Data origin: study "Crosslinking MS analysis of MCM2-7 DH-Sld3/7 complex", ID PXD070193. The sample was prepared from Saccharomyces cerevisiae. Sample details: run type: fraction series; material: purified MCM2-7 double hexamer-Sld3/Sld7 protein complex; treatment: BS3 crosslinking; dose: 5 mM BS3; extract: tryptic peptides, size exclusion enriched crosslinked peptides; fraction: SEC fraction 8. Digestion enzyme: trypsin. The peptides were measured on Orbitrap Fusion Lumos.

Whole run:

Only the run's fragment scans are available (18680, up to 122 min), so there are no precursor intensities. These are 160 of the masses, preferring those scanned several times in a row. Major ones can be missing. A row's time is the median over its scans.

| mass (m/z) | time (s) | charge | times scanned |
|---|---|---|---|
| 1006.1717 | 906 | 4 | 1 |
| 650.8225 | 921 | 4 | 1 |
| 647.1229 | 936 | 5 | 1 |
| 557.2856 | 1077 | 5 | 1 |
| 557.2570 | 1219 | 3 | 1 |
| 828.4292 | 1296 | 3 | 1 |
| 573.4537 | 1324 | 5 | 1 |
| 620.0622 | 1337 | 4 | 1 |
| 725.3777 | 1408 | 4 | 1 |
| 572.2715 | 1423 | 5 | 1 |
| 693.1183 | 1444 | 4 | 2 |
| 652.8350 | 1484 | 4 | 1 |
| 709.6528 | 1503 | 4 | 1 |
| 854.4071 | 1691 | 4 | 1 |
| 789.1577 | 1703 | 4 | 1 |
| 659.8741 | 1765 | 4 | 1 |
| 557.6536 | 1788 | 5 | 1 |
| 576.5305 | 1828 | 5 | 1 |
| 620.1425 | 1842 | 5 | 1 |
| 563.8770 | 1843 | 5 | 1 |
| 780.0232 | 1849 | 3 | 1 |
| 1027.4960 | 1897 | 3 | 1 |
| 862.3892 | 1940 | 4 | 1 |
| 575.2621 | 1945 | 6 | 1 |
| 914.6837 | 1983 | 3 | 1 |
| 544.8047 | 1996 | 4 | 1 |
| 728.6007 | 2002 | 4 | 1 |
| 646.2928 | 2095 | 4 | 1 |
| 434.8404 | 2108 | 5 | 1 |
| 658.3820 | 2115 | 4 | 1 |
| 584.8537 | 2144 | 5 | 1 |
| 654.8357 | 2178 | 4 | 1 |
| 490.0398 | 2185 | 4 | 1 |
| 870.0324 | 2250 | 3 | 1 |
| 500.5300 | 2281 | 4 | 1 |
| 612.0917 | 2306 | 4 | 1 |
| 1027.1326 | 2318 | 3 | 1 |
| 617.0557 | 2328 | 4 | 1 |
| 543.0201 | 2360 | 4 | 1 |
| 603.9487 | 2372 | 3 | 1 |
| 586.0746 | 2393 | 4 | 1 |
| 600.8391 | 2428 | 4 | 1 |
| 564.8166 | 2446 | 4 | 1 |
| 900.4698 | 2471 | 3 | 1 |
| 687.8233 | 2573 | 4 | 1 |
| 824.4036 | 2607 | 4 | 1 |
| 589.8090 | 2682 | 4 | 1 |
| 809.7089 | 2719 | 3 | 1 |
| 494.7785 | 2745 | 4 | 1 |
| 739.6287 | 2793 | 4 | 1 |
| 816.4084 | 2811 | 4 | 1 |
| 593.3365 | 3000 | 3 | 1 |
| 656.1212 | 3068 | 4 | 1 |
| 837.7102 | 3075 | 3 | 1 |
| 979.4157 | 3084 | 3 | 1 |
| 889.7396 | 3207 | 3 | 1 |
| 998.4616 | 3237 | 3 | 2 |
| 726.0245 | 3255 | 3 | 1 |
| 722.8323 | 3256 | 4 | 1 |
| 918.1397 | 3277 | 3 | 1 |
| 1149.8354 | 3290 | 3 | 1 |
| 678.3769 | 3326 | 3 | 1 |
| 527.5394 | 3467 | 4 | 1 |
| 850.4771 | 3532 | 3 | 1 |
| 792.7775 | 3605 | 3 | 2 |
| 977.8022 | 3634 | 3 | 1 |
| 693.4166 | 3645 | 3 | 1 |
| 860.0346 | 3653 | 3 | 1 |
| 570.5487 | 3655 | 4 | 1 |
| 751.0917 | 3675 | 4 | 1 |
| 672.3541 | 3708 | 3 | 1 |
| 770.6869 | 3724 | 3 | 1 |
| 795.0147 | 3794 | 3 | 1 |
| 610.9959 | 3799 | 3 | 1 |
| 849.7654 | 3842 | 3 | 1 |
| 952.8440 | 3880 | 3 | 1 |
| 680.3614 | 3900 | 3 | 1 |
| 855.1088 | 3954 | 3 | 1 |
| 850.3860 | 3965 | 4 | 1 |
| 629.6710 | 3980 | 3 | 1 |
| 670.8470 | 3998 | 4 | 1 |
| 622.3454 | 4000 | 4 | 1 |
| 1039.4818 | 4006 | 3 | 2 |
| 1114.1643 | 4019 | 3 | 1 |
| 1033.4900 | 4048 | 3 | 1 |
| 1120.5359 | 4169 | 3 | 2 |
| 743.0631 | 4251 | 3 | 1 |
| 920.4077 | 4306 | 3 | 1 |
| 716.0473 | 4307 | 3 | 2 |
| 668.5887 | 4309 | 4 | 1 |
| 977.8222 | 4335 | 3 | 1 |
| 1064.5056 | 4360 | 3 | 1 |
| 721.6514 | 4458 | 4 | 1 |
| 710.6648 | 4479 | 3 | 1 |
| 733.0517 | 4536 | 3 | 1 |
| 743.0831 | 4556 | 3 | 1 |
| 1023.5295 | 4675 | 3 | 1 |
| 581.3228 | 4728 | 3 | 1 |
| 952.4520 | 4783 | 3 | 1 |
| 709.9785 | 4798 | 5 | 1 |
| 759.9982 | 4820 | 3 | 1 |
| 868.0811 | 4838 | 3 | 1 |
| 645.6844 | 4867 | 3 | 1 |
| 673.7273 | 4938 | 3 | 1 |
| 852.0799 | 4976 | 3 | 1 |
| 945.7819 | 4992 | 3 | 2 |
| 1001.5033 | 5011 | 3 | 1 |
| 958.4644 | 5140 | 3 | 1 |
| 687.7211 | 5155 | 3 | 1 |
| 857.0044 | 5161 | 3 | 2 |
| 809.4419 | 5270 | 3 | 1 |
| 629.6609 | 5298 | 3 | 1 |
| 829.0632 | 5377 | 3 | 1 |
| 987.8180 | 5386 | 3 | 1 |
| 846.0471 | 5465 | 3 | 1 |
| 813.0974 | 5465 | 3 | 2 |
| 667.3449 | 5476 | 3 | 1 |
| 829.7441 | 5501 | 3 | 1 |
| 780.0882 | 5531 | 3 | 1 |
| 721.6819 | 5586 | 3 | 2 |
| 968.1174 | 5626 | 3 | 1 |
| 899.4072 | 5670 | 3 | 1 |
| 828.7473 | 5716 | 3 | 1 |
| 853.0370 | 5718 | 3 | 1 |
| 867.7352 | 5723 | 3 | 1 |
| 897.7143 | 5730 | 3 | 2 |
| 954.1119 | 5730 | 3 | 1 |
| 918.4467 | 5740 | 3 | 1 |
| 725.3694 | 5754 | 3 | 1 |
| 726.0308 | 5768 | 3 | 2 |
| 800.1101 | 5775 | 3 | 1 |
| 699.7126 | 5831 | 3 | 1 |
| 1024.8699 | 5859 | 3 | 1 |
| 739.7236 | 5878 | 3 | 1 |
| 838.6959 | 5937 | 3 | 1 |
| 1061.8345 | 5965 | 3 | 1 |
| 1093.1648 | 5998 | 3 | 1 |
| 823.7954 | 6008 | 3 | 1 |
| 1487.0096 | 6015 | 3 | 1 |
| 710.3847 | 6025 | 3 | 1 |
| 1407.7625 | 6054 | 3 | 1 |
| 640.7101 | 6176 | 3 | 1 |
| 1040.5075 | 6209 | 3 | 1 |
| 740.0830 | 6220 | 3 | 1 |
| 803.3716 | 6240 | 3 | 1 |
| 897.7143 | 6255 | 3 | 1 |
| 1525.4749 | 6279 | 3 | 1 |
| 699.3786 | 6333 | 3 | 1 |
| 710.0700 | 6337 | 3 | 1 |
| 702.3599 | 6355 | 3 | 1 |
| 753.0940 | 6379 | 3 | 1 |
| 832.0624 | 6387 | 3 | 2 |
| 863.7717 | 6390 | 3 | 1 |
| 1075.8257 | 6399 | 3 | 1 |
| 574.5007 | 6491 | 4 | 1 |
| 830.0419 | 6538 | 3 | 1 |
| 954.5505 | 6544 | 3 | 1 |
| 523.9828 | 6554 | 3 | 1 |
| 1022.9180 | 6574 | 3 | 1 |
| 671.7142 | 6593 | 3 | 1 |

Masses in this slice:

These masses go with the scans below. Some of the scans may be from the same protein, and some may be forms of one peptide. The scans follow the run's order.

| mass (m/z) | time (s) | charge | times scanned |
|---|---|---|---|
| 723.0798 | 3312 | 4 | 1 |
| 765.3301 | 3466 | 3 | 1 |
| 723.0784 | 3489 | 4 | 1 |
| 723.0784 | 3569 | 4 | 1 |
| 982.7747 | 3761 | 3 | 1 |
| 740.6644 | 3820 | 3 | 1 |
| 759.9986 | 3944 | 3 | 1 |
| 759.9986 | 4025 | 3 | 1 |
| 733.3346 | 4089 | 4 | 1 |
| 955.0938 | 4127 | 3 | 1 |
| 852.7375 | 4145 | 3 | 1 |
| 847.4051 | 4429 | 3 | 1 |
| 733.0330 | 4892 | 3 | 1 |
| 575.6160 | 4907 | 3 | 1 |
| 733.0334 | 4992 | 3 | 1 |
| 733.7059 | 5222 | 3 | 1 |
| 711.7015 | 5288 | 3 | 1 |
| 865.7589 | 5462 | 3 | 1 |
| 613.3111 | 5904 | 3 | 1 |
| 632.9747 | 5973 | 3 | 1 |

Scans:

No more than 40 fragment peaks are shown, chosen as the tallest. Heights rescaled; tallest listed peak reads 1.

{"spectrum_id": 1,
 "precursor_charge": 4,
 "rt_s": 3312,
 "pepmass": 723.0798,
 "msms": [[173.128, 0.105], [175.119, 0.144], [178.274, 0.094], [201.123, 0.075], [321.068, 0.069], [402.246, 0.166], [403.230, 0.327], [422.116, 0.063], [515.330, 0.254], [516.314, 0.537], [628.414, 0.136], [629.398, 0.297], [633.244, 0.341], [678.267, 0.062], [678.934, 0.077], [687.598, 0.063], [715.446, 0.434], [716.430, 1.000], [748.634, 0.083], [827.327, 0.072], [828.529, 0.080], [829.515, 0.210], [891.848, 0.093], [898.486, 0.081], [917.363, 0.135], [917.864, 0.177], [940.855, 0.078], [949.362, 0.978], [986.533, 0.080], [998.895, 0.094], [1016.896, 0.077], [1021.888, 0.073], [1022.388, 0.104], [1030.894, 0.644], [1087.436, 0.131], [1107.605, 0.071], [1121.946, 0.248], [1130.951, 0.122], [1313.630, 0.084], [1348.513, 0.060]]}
Marked peaks: y1 +R (175.12); y3 +LN[+0.9840] (403.23); y4 +I (516.31); y5 +L (629.40); y6 +S (716.43); y7 +L (829.52); y9 +DY (1107.61); b2 +C[+57.0215]C[+57.0215] (321.07); b3 +T (422.12); b13^2 (827.33); b14^2 +E (891.85); b15^2 +D (949.36); b15^3 (633.24); b16^2 +Y (1030.89); b16^3 (687.60); b17^2 +L (1087.44); b18^2 +S (1130.95); b15-NH3^2 (940.86); b16-H2O^2 (1021.89); b16-NH3^2 (1022.39); b18-H2O^2 (1121.95); internal-LS-CO (173.13); internal-LS (201.12)
Proposed peptides:
* C[+57.0215]C[+57.0215]TKPESERM[+15.9949]PC[+57.0215]TEDYLSLILN[+0.9840]R	high

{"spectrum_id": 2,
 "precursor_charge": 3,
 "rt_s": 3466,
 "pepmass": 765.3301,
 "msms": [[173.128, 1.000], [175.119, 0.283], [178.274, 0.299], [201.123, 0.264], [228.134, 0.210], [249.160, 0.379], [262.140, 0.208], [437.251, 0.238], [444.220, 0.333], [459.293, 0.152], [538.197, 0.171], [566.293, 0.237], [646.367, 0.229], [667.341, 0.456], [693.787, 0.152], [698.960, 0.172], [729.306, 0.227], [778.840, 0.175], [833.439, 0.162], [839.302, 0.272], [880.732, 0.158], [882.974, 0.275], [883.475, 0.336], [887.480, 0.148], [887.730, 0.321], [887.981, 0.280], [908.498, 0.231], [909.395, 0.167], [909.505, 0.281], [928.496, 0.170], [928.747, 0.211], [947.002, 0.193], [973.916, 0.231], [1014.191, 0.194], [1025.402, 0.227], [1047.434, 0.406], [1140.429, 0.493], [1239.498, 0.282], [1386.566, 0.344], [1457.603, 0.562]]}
Marked peaks: y2 +DK (262.14); y7 (839.30); y8 +K[+58.0055] (1025.40); y9 +D (1140.43); y10 +V (1239.50); y11 +F (1386.57); y11^2 (693.79); y12 +A (1457.60); y12^2 (729.31); y13^2 +V (778.84); y15^2 +NF (909.40); y16^2 +E (973.92); y17^2 +M[+15.9949] (1047.43); b2 +TV (201.12); a2 (173.13); internal-M[+15.9949]ENF (538.20)
Proposed peptides:
* TVM[+15.9949]ENFVAFVDK[+58.0055]C[+57.0215]C[+57.0215]AADDK	moderate

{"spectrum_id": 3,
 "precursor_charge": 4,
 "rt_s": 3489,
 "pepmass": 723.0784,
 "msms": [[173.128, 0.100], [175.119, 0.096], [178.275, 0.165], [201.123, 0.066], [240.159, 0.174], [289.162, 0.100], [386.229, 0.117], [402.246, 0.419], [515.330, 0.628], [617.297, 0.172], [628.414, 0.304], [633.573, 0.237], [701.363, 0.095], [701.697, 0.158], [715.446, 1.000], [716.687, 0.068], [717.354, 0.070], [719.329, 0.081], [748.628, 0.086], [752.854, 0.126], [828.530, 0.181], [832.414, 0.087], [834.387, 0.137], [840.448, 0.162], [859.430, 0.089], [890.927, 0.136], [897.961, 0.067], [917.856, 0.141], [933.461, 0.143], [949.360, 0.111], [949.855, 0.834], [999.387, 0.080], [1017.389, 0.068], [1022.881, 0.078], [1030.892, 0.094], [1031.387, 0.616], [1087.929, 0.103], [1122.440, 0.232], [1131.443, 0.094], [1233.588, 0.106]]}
Marked peaks: none made
Proposed peptides: none found

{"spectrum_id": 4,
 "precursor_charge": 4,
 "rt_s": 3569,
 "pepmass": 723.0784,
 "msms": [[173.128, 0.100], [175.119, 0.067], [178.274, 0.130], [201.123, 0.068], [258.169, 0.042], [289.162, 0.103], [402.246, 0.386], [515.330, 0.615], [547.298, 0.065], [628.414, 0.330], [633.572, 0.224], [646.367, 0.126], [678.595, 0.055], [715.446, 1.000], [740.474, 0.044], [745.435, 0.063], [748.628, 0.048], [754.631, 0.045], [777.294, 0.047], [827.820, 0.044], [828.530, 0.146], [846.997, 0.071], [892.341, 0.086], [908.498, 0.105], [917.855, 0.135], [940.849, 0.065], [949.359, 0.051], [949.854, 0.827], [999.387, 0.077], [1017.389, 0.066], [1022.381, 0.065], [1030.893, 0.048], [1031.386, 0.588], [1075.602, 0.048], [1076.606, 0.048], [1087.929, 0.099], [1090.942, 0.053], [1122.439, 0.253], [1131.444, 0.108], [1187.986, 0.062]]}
Marked peaks: none made
Proposed peptides: none found

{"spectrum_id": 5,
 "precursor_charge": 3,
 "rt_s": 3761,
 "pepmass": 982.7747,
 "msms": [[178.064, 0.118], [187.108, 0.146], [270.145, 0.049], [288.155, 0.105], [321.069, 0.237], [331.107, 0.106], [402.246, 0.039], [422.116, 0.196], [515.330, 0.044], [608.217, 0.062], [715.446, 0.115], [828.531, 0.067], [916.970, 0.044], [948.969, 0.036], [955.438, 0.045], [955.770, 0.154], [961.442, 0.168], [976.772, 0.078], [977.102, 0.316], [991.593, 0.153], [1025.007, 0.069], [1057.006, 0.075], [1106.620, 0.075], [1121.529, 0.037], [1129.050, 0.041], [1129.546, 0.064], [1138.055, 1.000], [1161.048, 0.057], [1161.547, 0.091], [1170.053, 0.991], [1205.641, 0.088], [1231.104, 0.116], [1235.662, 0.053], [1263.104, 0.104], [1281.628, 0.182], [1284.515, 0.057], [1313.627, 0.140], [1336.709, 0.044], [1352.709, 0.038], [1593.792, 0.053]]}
Marked peaks: y3 +LNR (402.25); y4 +I (515.33); y6 +SL (715.45); y7 +L (828.53); y8 +Y (991.59); y9 +D (1106.62); y10 +E (1235.66); y11 +T (1336.71); y13 +PC[+57.0215] (1593.79); y15^2 +RM[+15.9949] (948.97); y17^2 +SE (1057.01); y18^2 +E (1121.53); y19^2 +P (1170.05); y20^2 +K[+58.0055] (1263.10); y21^2 +T (1313.63); b2 +C[+57.0215]C[+57.0215] (321.07); b3 +T (422.12); b4 +K[+58.0055] (608.22); y15-CH4SO^2 (916.97); y17-CH4SO^2 (1025.01); y19-CH4SO^2 (1138.06); y19-H2O^2 (1161.05); y19-NH3^2 (1161.55); y20-CH4SO^2 (1231.10); y21-CH4SO^2 (1281.63); p-CH4SO^3 (961.44); p-H2O^3 (976.77); p-NH3^3 (977.10); internal-TK[+58.0055]-H2O (270.15); internal-TK[+58.0055] (288.16)
Proposed peptides:
* C[+57.0215]C[+57.0215]TK[+58.0055]PESERM[+15.9949]PC[+57.0215]TEDYLSLILNR	moderate

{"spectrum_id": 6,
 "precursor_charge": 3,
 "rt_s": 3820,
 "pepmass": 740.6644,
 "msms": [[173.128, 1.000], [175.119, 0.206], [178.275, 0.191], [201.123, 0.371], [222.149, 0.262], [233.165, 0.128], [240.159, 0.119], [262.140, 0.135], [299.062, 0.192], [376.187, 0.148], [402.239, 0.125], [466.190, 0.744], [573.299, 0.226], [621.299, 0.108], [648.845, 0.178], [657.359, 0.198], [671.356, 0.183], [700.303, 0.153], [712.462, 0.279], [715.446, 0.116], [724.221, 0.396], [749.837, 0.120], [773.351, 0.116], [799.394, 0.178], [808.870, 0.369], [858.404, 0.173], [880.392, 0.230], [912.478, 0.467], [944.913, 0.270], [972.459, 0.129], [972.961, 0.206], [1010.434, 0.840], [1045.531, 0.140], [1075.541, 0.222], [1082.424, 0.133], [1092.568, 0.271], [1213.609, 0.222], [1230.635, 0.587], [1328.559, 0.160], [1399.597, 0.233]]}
Marked peaks: y2 +DK (262.14); y9 (1082.42); y11 +FV (1328.56); y12 +A (1399.60); y12^2 (700.30); y13^2 +V (749.84); y15^2 +NF (880.39); y16^2 +E (944.91); y17^2 +M (1010.43); b2 +TV (201.12); a2 (173.13)
Proposed peptides:
* TVMENFVAFVDKC[+57.0215]C[+57.0215]AADDK	high

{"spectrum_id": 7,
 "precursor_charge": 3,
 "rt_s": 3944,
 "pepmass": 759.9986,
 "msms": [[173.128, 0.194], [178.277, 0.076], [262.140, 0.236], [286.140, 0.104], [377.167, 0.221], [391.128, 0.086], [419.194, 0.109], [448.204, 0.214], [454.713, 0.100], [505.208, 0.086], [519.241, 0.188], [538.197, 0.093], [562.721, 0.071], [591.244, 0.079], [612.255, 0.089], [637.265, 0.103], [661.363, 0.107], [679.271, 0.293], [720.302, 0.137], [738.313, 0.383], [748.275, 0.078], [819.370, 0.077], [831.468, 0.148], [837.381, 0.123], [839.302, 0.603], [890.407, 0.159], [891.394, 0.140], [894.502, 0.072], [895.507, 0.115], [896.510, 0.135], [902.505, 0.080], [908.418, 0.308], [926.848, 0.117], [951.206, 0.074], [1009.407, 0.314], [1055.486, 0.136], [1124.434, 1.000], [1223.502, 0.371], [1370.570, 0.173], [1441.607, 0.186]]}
Marked peaks: y2 +DK (262.14); y3 +D (377.17); y4 +A (448.20); y5 +A (519.24); y6 +C[+57.0215] (679.27); y7 +C[+57.0215] (839.30); y8 +K[+42.0106] (1009.41); y8^2 (505.21); y9 +D (1124.43); y9^2 (562.72); y10 +V (1223.50); y10^2 (612.26); y11 +F (1370.57); y12 +A (1441.61); b5 (591.24); b6 +F (738.31); b7 +V (837.38); b8 +A (908.42); b9 +F (1055.49); b6-H2O (720.30); b7-H2O (819.37); b8-H2O (890.41); b8-NH3 (891.39); a2 (173.13); internal-DK[+42.0106] (286.14); internal-M[+15.9949]EN (391.13); internal-M[+15.9949]ENF (538.20)
Proposed peptides:
* TVM[+15.9949]ENFVAFVDK[+42.0106]C[+57.0215]C[+57.0215]AADDK	high

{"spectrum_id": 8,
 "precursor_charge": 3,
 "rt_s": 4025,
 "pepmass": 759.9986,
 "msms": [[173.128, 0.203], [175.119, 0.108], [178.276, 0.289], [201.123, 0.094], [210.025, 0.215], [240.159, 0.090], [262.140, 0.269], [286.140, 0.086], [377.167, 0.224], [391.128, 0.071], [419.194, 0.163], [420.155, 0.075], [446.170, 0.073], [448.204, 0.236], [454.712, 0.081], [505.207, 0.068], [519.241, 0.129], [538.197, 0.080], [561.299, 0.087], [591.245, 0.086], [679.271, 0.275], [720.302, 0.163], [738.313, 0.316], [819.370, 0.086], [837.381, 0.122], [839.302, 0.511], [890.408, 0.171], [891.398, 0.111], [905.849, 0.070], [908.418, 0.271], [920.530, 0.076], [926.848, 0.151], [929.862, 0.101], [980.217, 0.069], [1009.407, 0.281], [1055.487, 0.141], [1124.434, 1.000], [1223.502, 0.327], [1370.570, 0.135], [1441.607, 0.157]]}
Same precursor as scan 7. Recurring here: scan 7's y6, y7, y8, y8^2, y9, y10, y11 and y12.
Marked peaks: y2 +DK (262.14); y3 +D (377.17); y4 +A (448.20); y5 +A (519.24); y6 +C[+57.0215] (679.27); y7 +C[+57.0215] (839.30); y7^2 (420.16); y8 +K[+42.0106] (1009.41); y8^2 (505.21); y9 +D (1124.43); y10 +V (1223.50); y11 +F (1370.57); y12 +A (1441.61); b2 +TV (201.12); b5 +M[+15.9949]EN (591.25); b6 +F (738.31); b7 +V (837.38); b8 +A (908.42); b9 +F (1055.49); b6-H2O (720.30); b7-H2O (819.37); b8-H2O (890.41); b8-NH3 (891.40); a2 (173.13); internal-DK[+42.0106] (286.14); internal-M[+15.9949]EN (391.13); internal-DK[+42.0106]C[+57.0215] (446.17); internal-M[+15.9949]ENF (538.20)
Proposed peptides:
* TVM[+15.9949]ENFVAFVDK[+42.0106]C[+57.0215]C[+57.0215]AADDK	high

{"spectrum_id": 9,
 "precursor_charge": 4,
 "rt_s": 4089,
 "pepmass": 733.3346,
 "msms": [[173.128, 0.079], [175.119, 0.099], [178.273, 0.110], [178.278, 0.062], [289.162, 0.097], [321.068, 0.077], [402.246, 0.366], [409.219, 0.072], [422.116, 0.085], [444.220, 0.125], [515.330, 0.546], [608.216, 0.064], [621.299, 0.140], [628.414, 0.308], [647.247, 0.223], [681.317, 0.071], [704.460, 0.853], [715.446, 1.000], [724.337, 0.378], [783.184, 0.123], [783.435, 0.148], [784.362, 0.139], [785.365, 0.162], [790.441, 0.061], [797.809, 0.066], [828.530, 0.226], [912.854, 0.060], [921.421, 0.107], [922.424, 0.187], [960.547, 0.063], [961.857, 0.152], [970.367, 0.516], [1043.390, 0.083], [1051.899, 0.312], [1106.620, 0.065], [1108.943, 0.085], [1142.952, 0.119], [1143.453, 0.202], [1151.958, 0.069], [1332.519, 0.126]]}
Compared with scan 1, the neutral mass is about 41.02 Da heavier. The peaks in common include that scan's b2, b3 and y1.
Marked peaks: y1 +R (175.12); y2 +N (289.16); y3 +L (402.25); y4 +I (515.33); y5 +L (628.41); y6 +S (715.45); y7 +L (828.53); y9 +DY (1106.62); b2 +C[+57.0215]C[+57.0215] (321.07); b3 +T (422.12); b4 +K[+58.0055] (608.22); b12^2 (797.81); b14^2 +TE (912.85); b15^2 +D (970.37); b15^3 (647.25); b16^2 +Y (1051.90); b18^2 +LS (1151.96); b15-NH3^2 (961.86); b16-NH3^2 (1043.39); b18-H2O^2 (1142.95); b18-NH3^2 (1143.45)
Proposed peptides:
* C[+57.0215]C[+57.0215]TK[+58.0055]PESERMPC[+57.0215]TEDYLSLILNR	moderate

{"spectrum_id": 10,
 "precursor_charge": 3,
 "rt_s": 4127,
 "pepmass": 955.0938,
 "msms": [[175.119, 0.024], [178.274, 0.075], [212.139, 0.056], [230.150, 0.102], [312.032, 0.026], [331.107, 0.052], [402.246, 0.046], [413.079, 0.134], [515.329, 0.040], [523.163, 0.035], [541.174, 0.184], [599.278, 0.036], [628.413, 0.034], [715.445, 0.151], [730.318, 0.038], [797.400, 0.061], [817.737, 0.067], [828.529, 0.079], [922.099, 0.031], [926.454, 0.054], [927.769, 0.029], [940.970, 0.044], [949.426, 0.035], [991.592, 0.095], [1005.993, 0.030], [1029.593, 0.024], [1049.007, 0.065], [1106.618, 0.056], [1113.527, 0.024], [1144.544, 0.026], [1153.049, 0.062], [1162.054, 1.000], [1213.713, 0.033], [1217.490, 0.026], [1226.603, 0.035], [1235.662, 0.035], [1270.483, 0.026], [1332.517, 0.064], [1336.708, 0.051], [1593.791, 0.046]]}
Marked peaks: y1 +R (175.12); y3 +LN (402.25); y4 +I (515.33); y5 +L (628.41); y6 +S (715.45); y7 +L (828.53); y8 +Y (991.59); y9 +D (1106.62); y10 +E (1235.66); y11 +T (1336.71); y13 +PC[+57.0215] (1593.79); y13^2 (797.40); y15^2 +RM (940.97); y17^2 +SE (1049.01); y18^2 +E (1113.53); y19^2 +P (1162.05); y20^3 +K (817.74); b2 +C[+47.9847]C[+57.0215] (312.03); b3 +T (413.08); b4 +K (541.17); b10 (1270.48); y19-H2O^2 (1153.05); b4-H2O (523.16); p-NH3^3 (949.43); internal-TK-H2O (212.14); internal-TK (230.15); internal-PESER (599.28); internal-PESERM (730.32)
Proposed peptides:
* C[+47.9847]C[+57.0215]TKPESERMPC[+57.0215]TEDYLSLILNR	high

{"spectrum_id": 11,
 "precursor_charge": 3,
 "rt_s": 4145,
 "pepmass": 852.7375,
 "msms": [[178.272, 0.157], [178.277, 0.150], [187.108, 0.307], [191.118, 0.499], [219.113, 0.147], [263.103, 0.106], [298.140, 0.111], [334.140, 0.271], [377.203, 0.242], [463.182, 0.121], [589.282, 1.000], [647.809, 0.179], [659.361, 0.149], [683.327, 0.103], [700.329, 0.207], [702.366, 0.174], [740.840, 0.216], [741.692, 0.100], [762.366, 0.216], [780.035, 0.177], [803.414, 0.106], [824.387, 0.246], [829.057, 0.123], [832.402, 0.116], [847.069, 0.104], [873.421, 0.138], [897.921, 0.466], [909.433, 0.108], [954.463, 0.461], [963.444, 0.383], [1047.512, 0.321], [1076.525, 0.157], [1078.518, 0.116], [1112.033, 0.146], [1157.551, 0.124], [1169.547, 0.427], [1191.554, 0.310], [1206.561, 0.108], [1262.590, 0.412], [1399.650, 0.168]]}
Marked peaks: y3 +TEK (377.20); y5 +PD (589.28); y6 +L (702.37); y7 +T (803.41); y8 +C[+57.0215] (963.44); y9 +I (1076.53); y10 +D (1191.55); y11 +A (1262.59); y12 +H (1399.65); y12^2 (700.33); y14^2 +TF (824.39); y15^2 +F (897.92); y16^2 +L (954.46); y17^2 +K[+58.0055] (1047.51); y18^2 +E (1112.03); y18^3 (741.69); y19^2 +D (1169.55); y19^3 (780.04); y20^3 +F (829.06); b2 +AF (219.11); b3 +D (334.14); b4 +E (463.18); b6 +K[+58.0055]L (762.37); b7 +F (909.43); b9 +TF (1157.55); b10^2 +H (647.81); b11^2 +A (683.33); b12^2 +D (740.84); a2 (191.12); internal-FD (263.10)
Proposed peptides:
* AFDEK[+58.0055]LFTFHADIC[+57.0215]TLPDTEK	moderate

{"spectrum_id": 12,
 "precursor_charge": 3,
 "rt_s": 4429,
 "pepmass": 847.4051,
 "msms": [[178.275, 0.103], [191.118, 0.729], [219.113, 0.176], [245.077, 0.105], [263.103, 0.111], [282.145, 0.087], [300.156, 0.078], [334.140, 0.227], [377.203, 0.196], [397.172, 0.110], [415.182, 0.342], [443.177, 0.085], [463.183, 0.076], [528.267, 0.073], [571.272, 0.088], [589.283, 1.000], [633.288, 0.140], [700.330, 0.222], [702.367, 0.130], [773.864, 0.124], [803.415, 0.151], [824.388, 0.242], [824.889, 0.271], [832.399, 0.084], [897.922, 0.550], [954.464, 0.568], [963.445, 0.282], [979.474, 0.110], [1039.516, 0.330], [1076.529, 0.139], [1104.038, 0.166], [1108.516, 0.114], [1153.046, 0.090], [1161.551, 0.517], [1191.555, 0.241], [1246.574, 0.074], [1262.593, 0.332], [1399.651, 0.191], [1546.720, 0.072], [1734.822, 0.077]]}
Marked peaks: y3 +TEK (377.20); y5 +PD (589.28); y6 +L (702.37); y7 +T (803.42); y8 +C[+57.0215] (963.45); y9 +I (1076.53); y10 +D (1191.56); y11 +A (1262.59); y12 +H (1399.65); y12^2 (700.33); y13 +F (1546.72); y13^2 (773.86); y14^2 +T (824.39); y15^2 +F (897.92); y16^2 +L (954.46); y17^2 +K[+42.0106] (1039.52); y18^2 +E (1104.04); y19^2 +D (1161.55); b2 +AF (219.11); b3 +D (334.14); b4 +E (463.18); b5 +K[+42.0106] (633.29); y19-NH3^2 (1153.05); a2 (191.12); internal-DE (245.08); internal-FD (263.10); internal-EK[+42.0106]-H2O (282.15); internal-EK[+42.0106] (300.16); internal-DEK[+42.0106]-H2O (397.17); internal-DEK[+42.0106] (415.18); internal-PDTE (443.18); internal-DEK[+42.0106]L (528.27); y14^2 iso1 (824.89)
Proposed peptides:
* AFDEK[+42.0106]LFTFHADIC[+57.0215]TLPDTEK	high

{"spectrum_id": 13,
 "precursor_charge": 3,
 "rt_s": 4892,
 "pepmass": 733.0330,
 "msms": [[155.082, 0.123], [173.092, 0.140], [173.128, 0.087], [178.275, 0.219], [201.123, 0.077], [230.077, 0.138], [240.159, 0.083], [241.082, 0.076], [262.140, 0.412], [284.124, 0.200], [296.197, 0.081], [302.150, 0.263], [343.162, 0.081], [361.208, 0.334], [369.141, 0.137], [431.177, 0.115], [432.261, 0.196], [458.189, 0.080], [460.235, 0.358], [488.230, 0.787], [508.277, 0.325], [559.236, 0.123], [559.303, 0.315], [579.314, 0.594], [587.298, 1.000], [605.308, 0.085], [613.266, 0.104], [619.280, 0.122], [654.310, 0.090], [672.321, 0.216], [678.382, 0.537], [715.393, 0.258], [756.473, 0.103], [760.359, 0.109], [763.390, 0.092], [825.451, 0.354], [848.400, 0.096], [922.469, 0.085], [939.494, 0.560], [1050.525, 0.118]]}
Marked peaks: y2 +DK (262.14); y3 +V (361.21); y4 +F (508.28); y5 +A (579.31); y6 +V (678.38); y7 +F (825.45); y8 +N (939.49); y9 +E[-18.0106] (1050.53); y13^2 (763.39); b2 +AT (173.09); b4 +EE (431.18); b5 +Q (559.24); b6 +L (672.32); b13^2 (760.36); y8-NH3 (922.47); b2-H2O (155.08); b3-H2O (284.12); b6-H2O (654.31); internal-TV-CO (173.13); internal-TV (201.12)
Proposed peptides:
* ATEEQLKTVM[+15.9949]E[-18.0106]NFVAFVDK	low
* ATEEQLKT[-18.0106]VM[+15.9949]ENFVAFVDK	low

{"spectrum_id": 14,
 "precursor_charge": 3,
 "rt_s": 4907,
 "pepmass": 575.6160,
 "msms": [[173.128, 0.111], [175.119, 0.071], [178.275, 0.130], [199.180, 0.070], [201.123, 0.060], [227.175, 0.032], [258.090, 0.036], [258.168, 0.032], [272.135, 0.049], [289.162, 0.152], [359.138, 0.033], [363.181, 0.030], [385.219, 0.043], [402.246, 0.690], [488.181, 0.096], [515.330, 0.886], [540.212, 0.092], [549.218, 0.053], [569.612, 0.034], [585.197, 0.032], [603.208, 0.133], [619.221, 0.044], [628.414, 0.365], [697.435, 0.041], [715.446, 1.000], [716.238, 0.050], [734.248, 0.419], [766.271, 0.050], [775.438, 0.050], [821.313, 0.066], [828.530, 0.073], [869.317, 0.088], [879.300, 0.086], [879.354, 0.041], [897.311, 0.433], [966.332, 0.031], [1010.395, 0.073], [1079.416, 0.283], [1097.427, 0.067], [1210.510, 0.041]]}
Relative to scan 10, the neutral mass is about 1138.43 Da lighter. Shared peaks include that scan's y1, y3, y4, y5, y6 and y7.
Marked peaks: y1 +R (175.12); y2 +N (289.16); y3 +L (402.25); y4 +I (515.33); y4^2 (258.17); y5 +L (628.41); y6 +S (715.45); y7 +L (828.53); b5 (619.22); b6 +D (734.25); b7 +Y (897.31); b8 +L (1010.40); b9 +S (1097.43); b10 +L (1210.51); y2-NH3 (272.14); y3-NH3 (385.22); y6-H2O (697.44); b6-H2O (716.24); b7-H2O (879.30); b9-H2O (1079.42); a7 (869.32); p-H2O^3 (569.61); internal-LS-CO (173.13); internal-LI-CO (199.18); internal-LS (201.12); internal-LI (227.18); internal-PC[+57.0215] (258.09); internal-PC[+57.0215]T (359.14); internal-PC[+57.0215]TE (488.18); internal-PC[+57.0215]TED (603.21); internal-PC[+57.0215]TEDY (766.27)
Proposed peptides:
* MPC[+57.0215]TEDYLSLILNR	very high

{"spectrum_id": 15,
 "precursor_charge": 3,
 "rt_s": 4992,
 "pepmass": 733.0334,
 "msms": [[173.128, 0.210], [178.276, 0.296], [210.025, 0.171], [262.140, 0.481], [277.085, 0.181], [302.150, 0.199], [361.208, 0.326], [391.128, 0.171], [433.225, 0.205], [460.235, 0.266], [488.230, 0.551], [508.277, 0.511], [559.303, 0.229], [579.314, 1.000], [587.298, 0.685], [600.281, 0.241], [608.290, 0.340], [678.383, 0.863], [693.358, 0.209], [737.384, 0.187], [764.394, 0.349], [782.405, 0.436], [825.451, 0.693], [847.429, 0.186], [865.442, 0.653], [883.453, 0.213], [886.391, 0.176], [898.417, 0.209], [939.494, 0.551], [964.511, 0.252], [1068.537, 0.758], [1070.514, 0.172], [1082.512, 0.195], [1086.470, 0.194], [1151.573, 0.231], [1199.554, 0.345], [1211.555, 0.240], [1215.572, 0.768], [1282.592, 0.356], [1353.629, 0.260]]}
Marked peaks: y2 +DK (262.14); y3 +V (361.21); y4 +F (508.28); y5 +A (579.31); y6 +V (678.38); y7 +F (825.45); y8 +N (939.49); y9 +E (1068.54); y10 +M[+15.9949] (1215.57); y10^2 (608.29); b7 (782.41); b8 +T (883.45); y10-CH4SO (1151.57); b7-H2O (764.39); b8-H2O (865.44); b8-H2O^2 (433.23); b9-H2O (964.51); internal-M[+15.9949]E (277.09); internal-M[+15.9949]EN (391.13)
Proposed peptides:
* AT[-18.0106]EEQLKTVM[+15.9949]ENFVAFVDK	very low
* ATEEQLKT[-18.0106]VM[+15.9949]ENFVAFVDK	very low
* ATEE[-18.0106]QLKTVM[+15.9949]ENFVAFVDK	very low
* ATE[-18.0106]EQLKTVM[+15.9949]ENFVAFVDK	very low

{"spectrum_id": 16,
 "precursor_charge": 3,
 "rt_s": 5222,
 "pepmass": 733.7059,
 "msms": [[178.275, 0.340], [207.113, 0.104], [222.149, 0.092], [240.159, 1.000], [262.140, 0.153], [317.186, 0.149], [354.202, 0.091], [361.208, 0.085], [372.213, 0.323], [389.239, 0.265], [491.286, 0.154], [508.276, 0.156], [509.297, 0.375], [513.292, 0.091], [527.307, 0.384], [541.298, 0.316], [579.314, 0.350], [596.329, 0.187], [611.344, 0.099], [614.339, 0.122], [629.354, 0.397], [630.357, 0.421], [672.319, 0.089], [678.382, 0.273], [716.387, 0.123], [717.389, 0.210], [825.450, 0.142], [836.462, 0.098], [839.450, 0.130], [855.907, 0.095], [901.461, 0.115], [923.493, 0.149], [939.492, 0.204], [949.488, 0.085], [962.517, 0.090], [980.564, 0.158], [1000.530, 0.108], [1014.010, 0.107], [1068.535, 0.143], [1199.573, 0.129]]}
Marked peaks: y2 +DK (262.14); y3 +V (361.21); y4 +F (508.28); y5 +A (579.31); y6 +V (678.38); y7 +F (825.45); y8 +N (939.49); y9 +E (1068.54); y10 +M (1199.57); y16^2 (949.49); y17^2 +E (1014.01); b6 (672.32); b8 +KT (901.46); b9 +V (1000.53)
Proposed peptides:
* ATEEQLKTVMENFVAFVDK	very high

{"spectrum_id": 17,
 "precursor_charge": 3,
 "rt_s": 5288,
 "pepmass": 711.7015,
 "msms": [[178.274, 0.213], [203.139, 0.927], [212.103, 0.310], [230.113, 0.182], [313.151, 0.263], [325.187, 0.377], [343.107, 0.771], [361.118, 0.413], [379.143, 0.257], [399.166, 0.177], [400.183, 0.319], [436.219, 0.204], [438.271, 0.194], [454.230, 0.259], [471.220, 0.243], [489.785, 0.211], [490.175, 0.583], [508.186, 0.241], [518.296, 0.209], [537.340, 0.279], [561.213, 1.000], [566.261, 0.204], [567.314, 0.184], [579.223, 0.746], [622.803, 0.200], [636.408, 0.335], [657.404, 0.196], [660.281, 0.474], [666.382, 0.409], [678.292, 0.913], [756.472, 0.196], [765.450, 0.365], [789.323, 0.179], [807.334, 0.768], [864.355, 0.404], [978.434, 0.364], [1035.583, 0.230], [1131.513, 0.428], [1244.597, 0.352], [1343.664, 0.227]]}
Marked peaks: y2 +LA (203.14); b3 +EAC[+57.0215] (361.12); b4 +F (508.19); b5 +A (579.22); b6 +V (678.29); b7 +E (807.33); b8 +G (864.36); b10 +PK[+42.0106] (1131.51); b10^2 (566.26); b11 +L (1244.60); b11^2 (622.80); b12 +V (1343.66); b3-H2O (343.11); b4-H2O (490.18); b5-H2O (561.21); b6-H2O (660.28); b7-H2O (789.32); internal-TQ-H2O (212.10); internal-TQ (230.11); internal-GPK[+42.0106] (325.19); internal-AC[+57.0215]F (379.14); internal-GPK[+42.0106]L (438.27); internal-EGPK[+42.0106] (454.23)
Proposed peptides:
* EAC[+57.0215]FAVEGPK[+42.0106]LVVSTQTALA	high

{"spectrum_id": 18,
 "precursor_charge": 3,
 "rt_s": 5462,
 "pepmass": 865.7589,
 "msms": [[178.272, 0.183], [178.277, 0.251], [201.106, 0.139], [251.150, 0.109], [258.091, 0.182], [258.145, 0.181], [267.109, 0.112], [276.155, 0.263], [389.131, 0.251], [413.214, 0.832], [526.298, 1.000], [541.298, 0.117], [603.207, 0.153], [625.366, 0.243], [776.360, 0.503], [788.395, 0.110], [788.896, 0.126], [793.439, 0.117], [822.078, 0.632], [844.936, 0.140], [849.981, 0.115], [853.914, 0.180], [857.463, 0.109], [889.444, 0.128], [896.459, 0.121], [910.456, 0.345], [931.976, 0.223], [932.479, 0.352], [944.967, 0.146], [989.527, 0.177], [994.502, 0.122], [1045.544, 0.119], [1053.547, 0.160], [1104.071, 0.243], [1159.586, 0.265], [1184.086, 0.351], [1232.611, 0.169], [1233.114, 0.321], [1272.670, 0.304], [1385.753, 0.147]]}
Relative to scan 14, this peptide measures about 870.43 Da heavier. Moved by the same mass: scan 14's y1 to 1045.54 (y8 here), y2 to 1159.59 (y9 here), y3 to 1272.67 (y10 here), y4 to 1385.75 (y11 here).
Marked peaks: y2 +EK (276.16); y3 +H (413.21); y4 +L (526.30); y5 +V (625.37); y6 +C[+47.9847] (776.36); y7 +L (889.44); y8 +R (1045.54); y9 +N (1159.59); y10 +L (1272.67); y11 +I (1385.75); y13^2 +SL (793.44); y14^2 +L (849.98); y17^2 +EDY (1053.55); y18^2 +T (1104.07); y19^2 +C[+57.0215] (1184.09); y20^2 +P (1232.61); y20^3 (822.08); b3 +MPC[+57.0215] (389.13); b14^2 (853.91); b15^2 +L (910.46); y2-H2O (258.15); a2 (201.11); internal-LH (251.15); internal-PC[+57.0215] (258.09); internal-HE (267.11); internal-PC[+57.0215]TED (603.21); y20^2 iso1 (1233.11)
Proposed peptides:
* MPC[+57.0215]TEDYLSLILNRLC[+47.9847]VLHEK	high

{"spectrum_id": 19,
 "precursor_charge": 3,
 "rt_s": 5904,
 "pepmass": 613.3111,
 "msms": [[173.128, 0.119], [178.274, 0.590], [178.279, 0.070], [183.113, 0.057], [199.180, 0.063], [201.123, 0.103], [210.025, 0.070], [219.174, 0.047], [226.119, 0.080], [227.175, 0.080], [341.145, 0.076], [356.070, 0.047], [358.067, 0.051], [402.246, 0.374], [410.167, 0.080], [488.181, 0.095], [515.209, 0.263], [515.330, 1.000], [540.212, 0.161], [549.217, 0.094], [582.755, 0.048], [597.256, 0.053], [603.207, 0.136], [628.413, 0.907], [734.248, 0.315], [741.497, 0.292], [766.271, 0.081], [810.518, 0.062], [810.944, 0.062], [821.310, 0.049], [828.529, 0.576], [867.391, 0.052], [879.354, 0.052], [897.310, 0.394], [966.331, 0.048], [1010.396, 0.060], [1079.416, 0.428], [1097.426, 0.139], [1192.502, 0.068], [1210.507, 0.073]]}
Compared with scan 14, the neutral mass is about 113.09 Da heavier. Recurring here: scan 14's b6, b7, b8, b9 and b10. Shifted by that mass: scan 14's y2 to 402.25 (y3 here), y3 to 515.33 (y4 here), y4 to 628.41 (y5 here), y5 to 741.50 (y6 here), y6 to 828.53 (y7 here).
Marked peaks: y3 +NRL (402.25); y4 +L (515.33); y5 +I (628.41); y6 +L (741.50); y7 +S (828.53); b6 (734.25); b7 +Y (897.31); b8 +L (1010.40); b9 +S (1097.43); b10 +L (1210.51); y7-H2O (810.52); b9-H2O (1079.42); b10-H2O (1192.50); internal-LS-CO (173.13); internal-LS-H2O (183.11); internal-LI-CO (199.18); internal-LS (201.12); internal-LI (227.18); internal-PC[+57.0215]TE (488.18); internal-PC[+57.0215]TED (603.21); internal-PC[+57.0215]TEDY (766.27)
Proposed peptides:
* MPC[+57.0215]TEDYLSLILNRL	very high

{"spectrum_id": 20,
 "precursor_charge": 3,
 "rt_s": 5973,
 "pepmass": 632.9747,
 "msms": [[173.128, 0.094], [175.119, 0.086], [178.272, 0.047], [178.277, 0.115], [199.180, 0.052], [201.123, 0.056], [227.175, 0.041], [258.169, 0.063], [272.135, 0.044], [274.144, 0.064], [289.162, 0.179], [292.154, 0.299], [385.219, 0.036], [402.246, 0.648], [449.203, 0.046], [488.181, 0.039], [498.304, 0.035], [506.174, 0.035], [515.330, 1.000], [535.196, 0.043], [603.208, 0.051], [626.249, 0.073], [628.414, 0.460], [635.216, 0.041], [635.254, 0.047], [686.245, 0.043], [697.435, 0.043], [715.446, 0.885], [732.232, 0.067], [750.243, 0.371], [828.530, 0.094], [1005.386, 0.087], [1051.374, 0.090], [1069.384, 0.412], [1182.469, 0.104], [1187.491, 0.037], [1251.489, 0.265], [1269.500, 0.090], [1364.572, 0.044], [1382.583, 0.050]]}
Compared with scan 14, this peptide measures about 172.08 Da heavier. Recurring here: scan 14's y1, y2, y3, y4, y4^2, y5, y6 and y7.
Marked peaks: y1 +R (175.12); y2 +N (289.16); y3 +L (402.25); y4 +I (515.33); y4^2 (258.17); y5 +L (628.41); y6 +S (715.45); y7 +L (828.53); y2-NH3 (272.14); y3-NH3 (385.22); y4-NH3 (498.30); y6-H2O (697.44); internal-LS-CO (173.13); internal-LI-CO (199.18); internal-LS (201.12); internal-LI (227.18); internal-PC[+57.0215]TE (488.18); internal-M[+15.9949]PC[+57.0215]T (506.17); internal-PC[+57.0215]TED (603.21)
Proposed peptides:
* RM[+15.9949]PC[+57.0215]TEDYLSLILNR	high

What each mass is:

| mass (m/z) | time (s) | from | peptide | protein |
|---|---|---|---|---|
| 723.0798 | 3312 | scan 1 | C[+57.0215]C[+57.0215]TKPESERM[+15.9949]PC[+57.0215]TEDYLSLILN[+0.9840]R | ALB of Bos taurus, a contaminant |
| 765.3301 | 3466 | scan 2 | TVM[+15.9949]ENFVAFVDK[+58.0055]C[+57.0215]C[+57.0215]AADDK (uncertain) | ALB of Bos taurus, a contaminant, if the peptide is right |
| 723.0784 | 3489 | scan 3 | unlabelled | - |
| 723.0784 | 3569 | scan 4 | unlabelled | - |
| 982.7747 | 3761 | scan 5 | C[+57.0215]C[+57.0215]TK[+58.0055]PESERM[+15.9949]PC[+57.0215]TEDYLSLILNR (uncertain) | ALB of Bos taurus, a contaminant, if the peptide is right |
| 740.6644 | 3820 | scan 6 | TVMENFVAFVDKC[+57.0215]C[+57.0215]AADDK | ALB of Bos taurus, a contaminant |
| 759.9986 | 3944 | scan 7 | TVM[+15.9949]ENFVAFVDK[+42.0106]C[+57.0215]C[+57.0215]AADDK | ALB of Bos taurus, a contaminant |
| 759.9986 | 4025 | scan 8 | TVM[+15.9949]ENFVAFVDK[+42.0106]C[+57.0215]C[+57.0215]AADDK | ALB of Bos taurus, a contaminant |
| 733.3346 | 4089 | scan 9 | C[+57.0215]C[+57.0215]TK[+58.0055]PESERMPC[+57.0215]TEDYLSLILNR (uncertain) | ALB of Bos taurus, a contaminant, if the peptide is right |
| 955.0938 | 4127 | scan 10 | C[+47.9847]C[+57.0215]TKPESERMPC[+57.0215]TEDYLSLILNR | ALB of Bos taurus, a contaminant |
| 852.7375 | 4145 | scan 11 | AFDEK[+58.0055]LFTFHADIC[+57.0215]TLPDTEK (uncertain) | ALB of Bos taurus, a contaminant, if the peptide is right |
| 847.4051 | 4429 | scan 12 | AFDEK[+42.0106]LFTFHADIC[+57.0215]TLPDTEK | ALB of Bos taurus, a contaminant |
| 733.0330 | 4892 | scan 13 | ATEEQLKTVM[+15.9949]E[-18.0106]NFVAFVDK (site uncertain) | ALB of Bos taurus, a contaminant |
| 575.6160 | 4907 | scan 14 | MPC[+57.0215]TEDYLSLILNR | ALB of Bos taurus, a contaminant |
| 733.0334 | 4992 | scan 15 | AT[-18.0106]EEQLKTVM[+15.9949]ENFVAFVDK (only a guess) | ALB of Bos taurus, a contaminant, if the peptide is right |
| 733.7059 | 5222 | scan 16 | ATEEQLKTVMENFVAFVDK | ALB of Bos taurus, a contaminant |
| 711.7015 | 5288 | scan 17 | EAC[+57.0215]FAVEGPK[+42.0106]LVVSTQTALA | ALB of Bos taurus, a contaminant |
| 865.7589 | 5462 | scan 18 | MPC[+57.0215]TEDYLSLILNRLC[+47.9847]VLHEK | ALB of Bos taurus, a contaminant |
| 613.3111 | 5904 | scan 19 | MPC[+57.0215]TEDYLSLILNRL | ALB of Bos taurus, a contaminant |
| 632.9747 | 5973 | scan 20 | RM[+15.9949]PC[+57.0215]TEDYLSLILNR | ALB of Bos taurus, a contaminant |

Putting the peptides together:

- Scans 1, 6, 7, 8, 10, 12, 13, 14, 16, 17, 18, 19 and 20: 9 peptides of Albumin (ALB, P02769, Bos taurus), a common contaminant. These scans cover residues 460-489, 524-544 and 562-607 of its 607 residues. Scans 2, 5, 9, 11 and 15 may belong here too.